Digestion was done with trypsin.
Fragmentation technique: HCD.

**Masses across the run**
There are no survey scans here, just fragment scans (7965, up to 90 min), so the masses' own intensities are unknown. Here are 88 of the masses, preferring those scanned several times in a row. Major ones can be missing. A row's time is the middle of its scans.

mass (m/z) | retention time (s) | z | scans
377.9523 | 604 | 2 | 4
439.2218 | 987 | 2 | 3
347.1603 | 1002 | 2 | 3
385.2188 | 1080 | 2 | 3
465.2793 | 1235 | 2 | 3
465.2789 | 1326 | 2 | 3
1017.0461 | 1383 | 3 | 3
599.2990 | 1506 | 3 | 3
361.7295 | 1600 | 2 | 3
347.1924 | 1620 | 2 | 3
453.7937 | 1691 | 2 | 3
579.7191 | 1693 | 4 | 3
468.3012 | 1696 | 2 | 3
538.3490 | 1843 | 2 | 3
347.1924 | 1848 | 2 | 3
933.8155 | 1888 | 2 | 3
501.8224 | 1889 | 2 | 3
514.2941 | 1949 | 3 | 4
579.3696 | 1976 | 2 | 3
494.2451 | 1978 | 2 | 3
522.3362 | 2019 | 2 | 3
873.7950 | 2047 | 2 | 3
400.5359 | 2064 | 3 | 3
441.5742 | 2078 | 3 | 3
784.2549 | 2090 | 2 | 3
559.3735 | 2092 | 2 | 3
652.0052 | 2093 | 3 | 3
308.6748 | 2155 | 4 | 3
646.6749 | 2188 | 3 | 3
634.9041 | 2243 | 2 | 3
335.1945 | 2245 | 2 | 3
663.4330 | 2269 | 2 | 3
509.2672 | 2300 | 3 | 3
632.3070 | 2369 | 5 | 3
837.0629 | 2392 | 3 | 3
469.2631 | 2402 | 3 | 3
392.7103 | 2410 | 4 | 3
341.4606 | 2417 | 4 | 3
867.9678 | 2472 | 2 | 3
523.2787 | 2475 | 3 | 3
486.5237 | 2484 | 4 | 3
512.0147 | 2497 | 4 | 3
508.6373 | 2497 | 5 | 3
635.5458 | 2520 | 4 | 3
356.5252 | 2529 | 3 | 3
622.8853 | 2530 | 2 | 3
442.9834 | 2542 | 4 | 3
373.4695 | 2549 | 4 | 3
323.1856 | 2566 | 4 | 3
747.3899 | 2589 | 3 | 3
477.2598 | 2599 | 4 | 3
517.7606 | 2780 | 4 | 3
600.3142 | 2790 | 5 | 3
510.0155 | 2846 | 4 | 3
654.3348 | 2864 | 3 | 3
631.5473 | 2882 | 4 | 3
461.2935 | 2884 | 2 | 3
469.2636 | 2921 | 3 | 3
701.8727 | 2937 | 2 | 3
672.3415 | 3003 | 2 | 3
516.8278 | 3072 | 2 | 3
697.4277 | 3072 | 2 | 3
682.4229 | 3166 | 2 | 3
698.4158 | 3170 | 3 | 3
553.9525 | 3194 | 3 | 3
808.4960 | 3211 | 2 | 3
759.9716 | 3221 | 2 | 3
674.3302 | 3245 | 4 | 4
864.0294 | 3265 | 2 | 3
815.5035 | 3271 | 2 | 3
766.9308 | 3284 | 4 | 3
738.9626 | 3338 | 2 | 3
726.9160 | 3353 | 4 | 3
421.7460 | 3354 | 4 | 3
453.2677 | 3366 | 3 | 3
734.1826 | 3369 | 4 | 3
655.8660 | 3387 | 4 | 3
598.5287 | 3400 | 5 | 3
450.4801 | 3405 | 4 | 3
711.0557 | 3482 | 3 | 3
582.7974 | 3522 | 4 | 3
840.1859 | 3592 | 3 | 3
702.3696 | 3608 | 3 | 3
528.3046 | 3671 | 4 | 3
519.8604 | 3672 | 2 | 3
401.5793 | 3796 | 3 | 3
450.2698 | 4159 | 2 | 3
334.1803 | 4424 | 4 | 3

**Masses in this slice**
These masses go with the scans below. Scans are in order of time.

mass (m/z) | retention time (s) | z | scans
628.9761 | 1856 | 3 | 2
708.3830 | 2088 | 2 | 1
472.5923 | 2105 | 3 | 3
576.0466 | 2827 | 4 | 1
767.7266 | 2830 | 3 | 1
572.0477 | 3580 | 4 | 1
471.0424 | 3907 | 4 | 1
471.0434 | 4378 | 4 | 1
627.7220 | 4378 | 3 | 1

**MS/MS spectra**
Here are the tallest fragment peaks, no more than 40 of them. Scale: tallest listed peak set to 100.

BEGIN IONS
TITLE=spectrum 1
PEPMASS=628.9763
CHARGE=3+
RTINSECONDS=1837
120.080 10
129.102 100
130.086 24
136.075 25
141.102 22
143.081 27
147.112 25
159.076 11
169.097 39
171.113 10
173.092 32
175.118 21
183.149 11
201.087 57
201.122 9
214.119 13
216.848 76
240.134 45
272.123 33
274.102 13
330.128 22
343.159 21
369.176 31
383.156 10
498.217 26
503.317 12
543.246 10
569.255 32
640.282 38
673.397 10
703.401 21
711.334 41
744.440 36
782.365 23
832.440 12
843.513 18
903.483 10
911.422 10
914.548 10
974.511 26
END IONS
Hits:
1. PAAEEAAAAEAAEAEEKVK | very strong
Assigned peaks:
* 129.10 = y1-H2O
* 130.09 = y1-NH3
* 141.10 = a2
* 143.08 = AA internal
* 147.11 = y1
* 169.10 = b2
* 173.09 = AE-CO internal
* 201.09 = AE internal
* 214.12 = AAA internal
* 240.13 = b3
* 272.12 = AAE internal
* 330.13 = AEE internal
* 343.16 = EAAA internal
* 369.18 = b4
* 498.22 = b5
* 503.32 = y4
* 569.26 = b6
* 703.40 = y6
* 711.33 = b8
* 782.37 = b9
* 832.44 = y7
* 903.48 = y8
* 974.51 = y9

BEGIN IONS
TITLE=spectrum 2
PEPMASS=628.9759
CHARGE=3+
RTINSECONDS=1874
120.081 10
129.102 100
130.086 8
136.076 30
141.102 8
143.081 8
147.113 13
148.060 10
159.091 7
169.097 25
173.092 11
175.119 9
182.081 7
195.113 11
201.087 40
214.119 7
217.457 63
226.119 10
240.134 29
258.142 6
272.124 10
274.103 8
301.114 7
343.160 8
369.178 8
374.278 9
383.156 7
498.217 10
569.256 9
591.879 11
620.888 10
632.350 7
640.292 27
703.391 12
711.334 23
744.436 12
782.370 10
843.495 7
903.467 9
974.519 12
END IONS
Same precursor as scan 1. Shared peaks include that scan's b5, b6, b8, b9, y1, y6, y8 and y9.
Hits:
1. PAAEEAAAAEAAEAEEKVK | very strong
Assigned peaks:
* 129.10 = y1-H2O
* 130.09 = y1-NH3
* 141.10 = a2
* 147.11 = y1
* 169.10 = b2
* 214.12 = AAA internal
* 240.13 = b3
* 272.12 = AAE internal
* 343.16 = EAAA internal
* 369.18 = b4
* 374.28 = y3
* 498.22 = b5
* 569.26 = b6
* 632.35 = y5
* 640.29 = b7
* 703.39 = y6
* 711.33 = b8
* 782.37 = b9
* 903.47 = y8
* 974.52 = y9

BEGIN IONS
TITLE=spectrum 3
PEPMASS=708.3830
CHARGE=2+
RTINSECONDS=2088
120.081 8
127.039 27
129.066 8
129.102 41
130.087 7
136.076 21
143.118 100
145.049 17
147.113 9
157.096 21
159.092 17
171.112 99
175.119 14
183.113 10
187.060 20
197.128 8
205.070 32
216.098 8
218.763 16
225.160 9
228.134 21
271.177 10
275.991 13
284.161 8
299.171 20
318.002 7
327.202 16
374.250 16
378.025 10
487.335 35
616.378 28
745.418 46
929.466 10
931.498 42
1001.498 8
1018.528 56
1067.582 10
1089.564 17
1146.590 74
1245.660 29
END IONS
Hits:
1. AVVGASWEEIRAK | very strong
Assigned peaks:
* 129.07 = GA internal
* 129.10 = y1-H2O
* 130.09 = y1-NH3
* 143.12 = a2
* 147.11 = y1
* 157.10 = VG internal
* 159.09 = imm(W)
* 171.11 = b2
* 216.10 = GAS internal
* 228.13 = VGA internal
* 327.20 = b4
* 374.25 = y3
* 487.34 = y4
* 616.38 = y5
* 745.42 = y6
* 931.50 = y7
* 1001.50 = y8-NH3
* 1018.53 = y8
* 1089.56 = y9
* 1146.59 = y10
* 1245.66 = y11

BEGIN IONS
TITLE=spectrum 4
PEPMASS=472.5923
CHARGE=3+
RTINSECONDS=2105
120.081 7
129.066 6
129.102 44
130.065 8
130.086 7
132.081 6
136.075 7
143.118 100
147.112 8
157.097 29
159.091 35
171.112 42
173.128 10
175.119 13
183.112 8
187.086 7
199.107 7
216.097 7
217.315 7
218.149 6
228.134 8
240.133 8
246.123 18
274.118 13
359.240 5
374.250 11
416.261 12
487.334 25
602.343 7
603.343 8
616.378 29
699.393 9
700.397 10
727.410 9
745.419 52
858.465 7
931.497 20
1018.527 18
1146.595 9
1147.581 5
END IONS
Same neutral mass as scan 3, at another charge and at about the same time. The peaks in common include scan 3's y1, y3, y4, y5, y6, y7, y8 and y10.
Hits:
1. AVVGASWEEIRAK | very strong
Assigned peaks:
* 129.07 = GA internal
* 129.10 = y1-H2O
* 130.09 = y1-NH3
* 143.12 = a2
* 147.11 = y1
* 157.10 = VG internal
* 159.09 = imm(W)
* 171.11 = b2
* 216.10 = GAS internal
* 218.15 = y2
* 228.13 = VGA internal
* 246.12 = SW-CO internal
* 274.12 = SW internal
* 374.25 = y3
* 487.33 = y4
* 616.38 = y5
* 727.41 = y6-H2O
* 745.42 = y6
* 931.50 = y7
* 1018.53 = y8
* 1146.60 = y10

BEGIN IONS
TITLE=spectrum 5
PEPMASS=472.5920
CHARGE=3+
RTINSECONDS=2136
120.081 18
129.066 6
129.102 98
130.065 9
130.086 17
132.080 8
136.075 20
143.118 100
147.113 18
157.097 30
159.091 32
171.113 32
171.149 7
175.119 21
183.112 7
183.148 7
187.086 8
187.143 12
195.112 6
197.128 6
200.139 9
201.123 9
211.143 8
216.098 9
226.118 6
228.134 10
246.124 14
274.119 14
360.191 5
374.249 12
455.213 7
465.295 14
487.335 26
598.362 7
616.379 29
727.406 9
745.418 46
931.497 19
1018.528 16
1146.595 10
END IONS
Same precursor as scan 4. Recurring here: scan 4's y1, y3, y4, y5, y6, y7, y8 and y10.
Hits:
1. AVVGASWEEIRAK | very strong
Assigned peaks:
* 129.07 = GA internal
* 129.10 = y1-H2O
* 130.09 = y1-NH3
* 143.12 = a2
* 147.11 = y1
* 157.10 = VG internal
* 159.09 = imm(W)
* 171.11 = b2
* 200.14 = y2-H2O
* 201.12 = y2-NH3
* 216.10 = GAS internal
* 228.13 = VGA internal
* 246.12 = SW-CO internal
* 274.12 = SW internal
* 374.25 = y3
* 487.34 = y4
* 598.36 = y5-H2O
* 616.38 = y5
* 727.41 = y6-H2O
* 745.42 = y6
* 931.50 = y7
* 1018.53 = y8
* 1146.60 = y10

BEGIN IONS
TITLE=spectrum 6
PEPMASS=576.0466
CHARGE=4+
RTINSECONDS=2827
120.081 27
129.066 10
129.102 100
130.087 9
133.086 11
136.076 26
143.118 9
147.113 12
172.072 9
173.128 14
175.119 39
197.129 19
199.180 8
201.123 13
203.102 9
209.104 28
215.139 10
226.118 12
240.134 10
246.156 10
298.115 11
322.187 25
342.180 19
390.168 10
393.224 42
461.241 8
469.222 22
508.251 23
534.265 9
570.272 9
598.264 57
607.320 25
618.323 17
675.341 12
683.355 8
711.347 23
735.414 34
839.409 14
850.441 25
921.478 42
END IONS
Hits:
1. AHIM(ox)EIQLNGGSIADKVDFAR | very strong
Assigned peaks:
* 120.08 = imm(F)
* 172.07 = NG internal
* 173.13 = SI-CO internal
* 175.12 = y1
* 201.12 = SI internal
* 209.10 = b2
* 246.16 = y2
* 322.19 = b3
* 390.17 = IM(ox)E internal
* 393.22 = y3
* 461.24 = y8^2
* 469.22 = b4
* 508.25 = y4
* 534.27 = b5-CH4SO
* 570.27 = a5
* 598.26 = b5
* 607.32 = y5
* 618.32 = y12^2
* 675.34 = y13^2
* 683.36 = a6
* 711.35 = b6
* 735.41 = y6
* 839.41 = b7
* 850.44 = y7
* 921.48 = y8

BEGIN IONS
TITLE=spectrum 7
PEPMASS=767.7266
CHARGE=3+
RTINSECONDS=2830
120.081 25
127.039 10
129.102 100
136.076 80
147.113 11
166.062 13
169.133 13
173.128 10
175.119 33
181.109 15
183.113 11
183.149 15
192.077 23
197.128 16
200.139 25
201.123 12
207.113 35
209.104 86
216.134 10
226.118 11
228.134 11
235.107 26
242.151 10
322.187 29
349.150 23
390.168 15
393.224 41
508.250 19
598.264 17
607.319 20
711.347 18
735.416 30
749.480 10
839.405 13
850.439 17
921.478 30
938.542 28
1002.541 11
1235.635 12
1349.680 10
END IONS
The same neutral mass as scan 6, in a different charge state and at about the same time. The peaks in common include scan 6's b7, y1, y3, y4, y5, y6, y7 and y8.
Hits:
1. AHIM(ox)EIQLNGGSIADKVDFAR | very strong
Assigned peaks:
* 120.08 = imm(F)
* 173.13 = SI-CO internal
* 175.12 = y1
* 181.11 = a2
* 183.11 = SI-H2O internal
* 200.14 = LN-CO internal
* 201.12 = SI internal
* 209.10 = b2
* 228.13 = LN internal
* 242.15 = IQ internal
* 322.19 = b3
* 390.17 = IM(ox)E internal
* 393.22 = y3
* 508.25 = y4
* 598.26 = b5
* 607.32 = y5
* 711.35 = b6
* 735.42 = y6
* 839.41 = b7
* 850.44 = y7
* 921.48 = y8
* 1002.54 = b9-CH4SO
* 1235.64 = y12
* 1349.68 = y13

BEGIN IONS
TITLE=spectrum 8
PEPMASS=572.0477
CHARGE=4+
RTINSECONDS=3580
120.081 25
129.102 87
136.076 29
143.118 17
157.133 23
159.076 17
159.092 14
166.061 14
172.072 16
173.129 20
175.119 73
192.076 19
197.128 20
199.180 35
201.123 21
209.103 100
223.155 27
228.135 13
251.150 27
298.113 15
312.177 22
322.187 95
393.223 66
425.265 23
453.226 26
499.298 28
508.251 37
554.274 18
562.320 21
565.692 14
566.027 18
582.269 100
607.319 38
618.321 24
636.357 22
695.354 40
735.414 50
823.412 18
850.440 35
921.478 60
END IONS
Compared with scan 6, this peptide measures about 16.00 Da lighter. Shared peaks include scan 6's y1, y3, y4, y5, y6, y7, y8 and y12^2. Moved by the same mass: that scan's b4 to 453.23, b5 to 582.27, b6 to 695.35, b7 to 823.41.
Hits:
1. AHIMEIQLNGGSIADKVDFAR | very strong
Assigned peaks:
* 120.08 = imm(F)
* 172.07 = NG internal
* 173.13 = SI-CO internal
* 175.12 = y1
* 201.12 = SI internal
* 209.10 = b2
* 223.16 = HI-CO internal
* 228.14 = LN internal
* 251.15 = HI internal
* 322.19 = b3
* 393.22 = y3
* 453.23 = b4
* 508.25 = y4
* 554.27 = a5
* 582.27 = b5
* 607.32 = y5
* 618.32 = y12^2
* 695.35 = b6
* 735.41 = y6
* 823.41 = b7
* 850.44 = y7
* 921.48 = y8

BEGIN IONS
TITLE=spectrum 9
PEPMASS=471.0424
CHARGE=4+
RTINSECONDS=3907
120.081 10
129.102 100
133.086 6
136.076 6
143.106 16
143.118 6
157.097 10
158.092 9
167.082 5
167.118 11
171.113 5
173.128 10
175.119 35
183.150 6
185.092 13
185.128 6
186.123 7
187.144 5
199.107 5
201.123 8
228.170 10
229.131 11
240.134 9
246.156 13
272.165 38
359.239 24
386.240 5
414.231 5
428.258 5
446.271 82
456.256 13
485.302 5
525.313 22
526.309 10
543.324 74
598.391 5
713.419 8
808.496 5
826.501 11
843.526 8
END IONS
Hits:
1. VKGTVLDLKVATLPSIAR | very strong
Assigned peaks:
* 143.12 = VA-CO internal
* 157.10 = PS-CO internal
* 158.09 = y1-NH3
* 167.08 = PS-H2O internal
* 171.11 = VA internal
* 173.13 = TV-CO internal
* 175.12 = y1
* 185.09 = PS internal
* 185.13 = IA internal
* 186.12 = KG internal
* 201.12 = TV internal
* 228.17 = b2
* 229.13 = y2-NH3
* 246.16 = y2
* 272.17 = y5^2
* 359.24 = y3
* 386.24 = b4
* 428.26 = y4-H2O
* 446.27 = y4
* 525.31 = y5-H2O
* 543.32 = y5
* 598.39 = b6
* 713.42 = b7
* 808.50 = b8-H2O
* 826.50 = b8

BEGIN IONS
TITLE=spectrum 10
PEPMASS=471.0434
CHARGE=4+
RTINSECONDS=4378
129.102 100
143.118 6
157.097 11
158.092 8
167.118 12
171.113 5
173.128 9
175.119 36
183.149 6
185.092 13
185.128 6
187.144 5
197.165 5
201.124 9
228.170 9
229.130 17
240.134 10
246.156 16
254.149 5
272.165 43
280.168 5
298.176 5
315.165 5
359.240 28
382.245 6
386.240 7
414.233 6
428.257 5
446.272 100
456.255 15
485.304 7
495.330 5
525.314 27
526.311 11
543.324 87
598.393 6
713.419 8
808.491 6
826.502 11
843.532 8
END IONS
Same precursor as scan 9, but 8 min later. Recurring here: scan 9's b7, b8, y1, y2, y3, y4, y5 and y5^2.
Hits:
1. VKGTVLDLKVATLPSIAR | very strong
Assigned peaks:
* 143.12 = VA-CO internal
* 157.10 = PS-CO internal
* 158.09 = y1-NH3
* 171.11 = VA internal
* 173.13 = TV-CO internal
* 175.12 = y1
* 185.09 = PS internal
* 185.13 = IA internal
* 201.12 = TV internal
* 228.17 = b2
* 229.13 = y2-NH3
* 246.16 = y2
* 272.17 = y5^2
* 280.17 = LPS-H2O internal
* 298.18 = LPS internal
* 359.24 = y3
* 386.24 = b4
* 428.26 = y4-H2O
* 446.27 = y4
* 485.30 = b5
* 525.31 = y5-H2O
* 543.32 = y5
* 598.39 = b6
* 713.42 = b7
* 808.49 = b8-H2O
* 826.50 = b8

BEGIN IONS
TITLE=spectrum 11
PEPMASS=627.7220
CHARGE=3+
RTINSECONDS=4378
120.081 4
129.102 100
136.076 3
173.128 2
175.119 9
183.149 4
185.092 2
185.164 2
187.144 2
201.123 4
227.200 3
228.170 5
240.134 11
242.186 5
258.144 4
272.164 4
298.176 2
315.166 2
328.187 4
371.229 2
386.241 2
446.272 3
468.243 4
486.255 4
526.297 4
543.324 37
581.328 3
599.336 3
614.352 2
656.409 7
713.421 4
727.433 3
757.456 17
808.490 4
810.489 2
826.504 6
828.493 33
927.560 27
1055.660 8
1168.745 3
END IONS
Same neutral mass as scan 10, in a different charge state and at about the same time. The peaks in common include that scan's b2, b4, b7, b8, y1, y4, y5 and y5^2.
Hits:
1. VKGTVLDLKVATLPSIAR | very strong
Assigned peaks:
* 173.13 = TV-CO internal
* 175.12 = y1
* 185.09 = PS internal
* 201.12 = TV internal
* 228.17 = b2
* 240.13 = GTV-H2O internal
* 242.19 = LK internal
* 258.14 = GTV internal
* 272.16 = y5^2
* 298.18 = LPS internal
* 328.19 = VLD internal
* 371.23 = GTVL internal
* 386.24 = b4
* 446.27 = y4
* 526.30 = y5-NH3
* 543.32 = y5
* 656.41 = y6
* 713.42 = b7
* 757.46 = y7
* 808.49 = b8-H2O
* 810.49 = y8-H2O
* 826.50 = b8
* 828.49 = y8
* 927.56 = y9
* 1055.66 = y10
* 1168.75 = y11

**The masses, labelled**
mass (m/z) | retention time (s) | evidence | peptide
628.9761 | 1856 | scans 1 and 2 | PAAEEAAAAEAAEAEEKVK
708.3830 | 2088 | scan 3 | AVVGASWEEIRAK
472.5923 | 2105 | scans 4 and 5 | AVVGASWEEIRAK
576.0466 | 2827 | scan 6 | AHIM(ox)EIQLNGGSIADKVDFAR
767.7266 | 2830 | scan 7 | AHIM(ox)EIQLNGGSIADKVDFAR
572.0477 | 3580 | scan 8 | AHIMEIQLNGGSIADKVDFAR
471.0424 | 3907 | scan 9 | VKGTVLDLKVATLPSIAR
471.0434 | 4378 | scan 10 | VKGTVLDLKVATLPSIAR
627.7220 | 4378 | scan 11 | VKGTVLDLKVATLPSIAR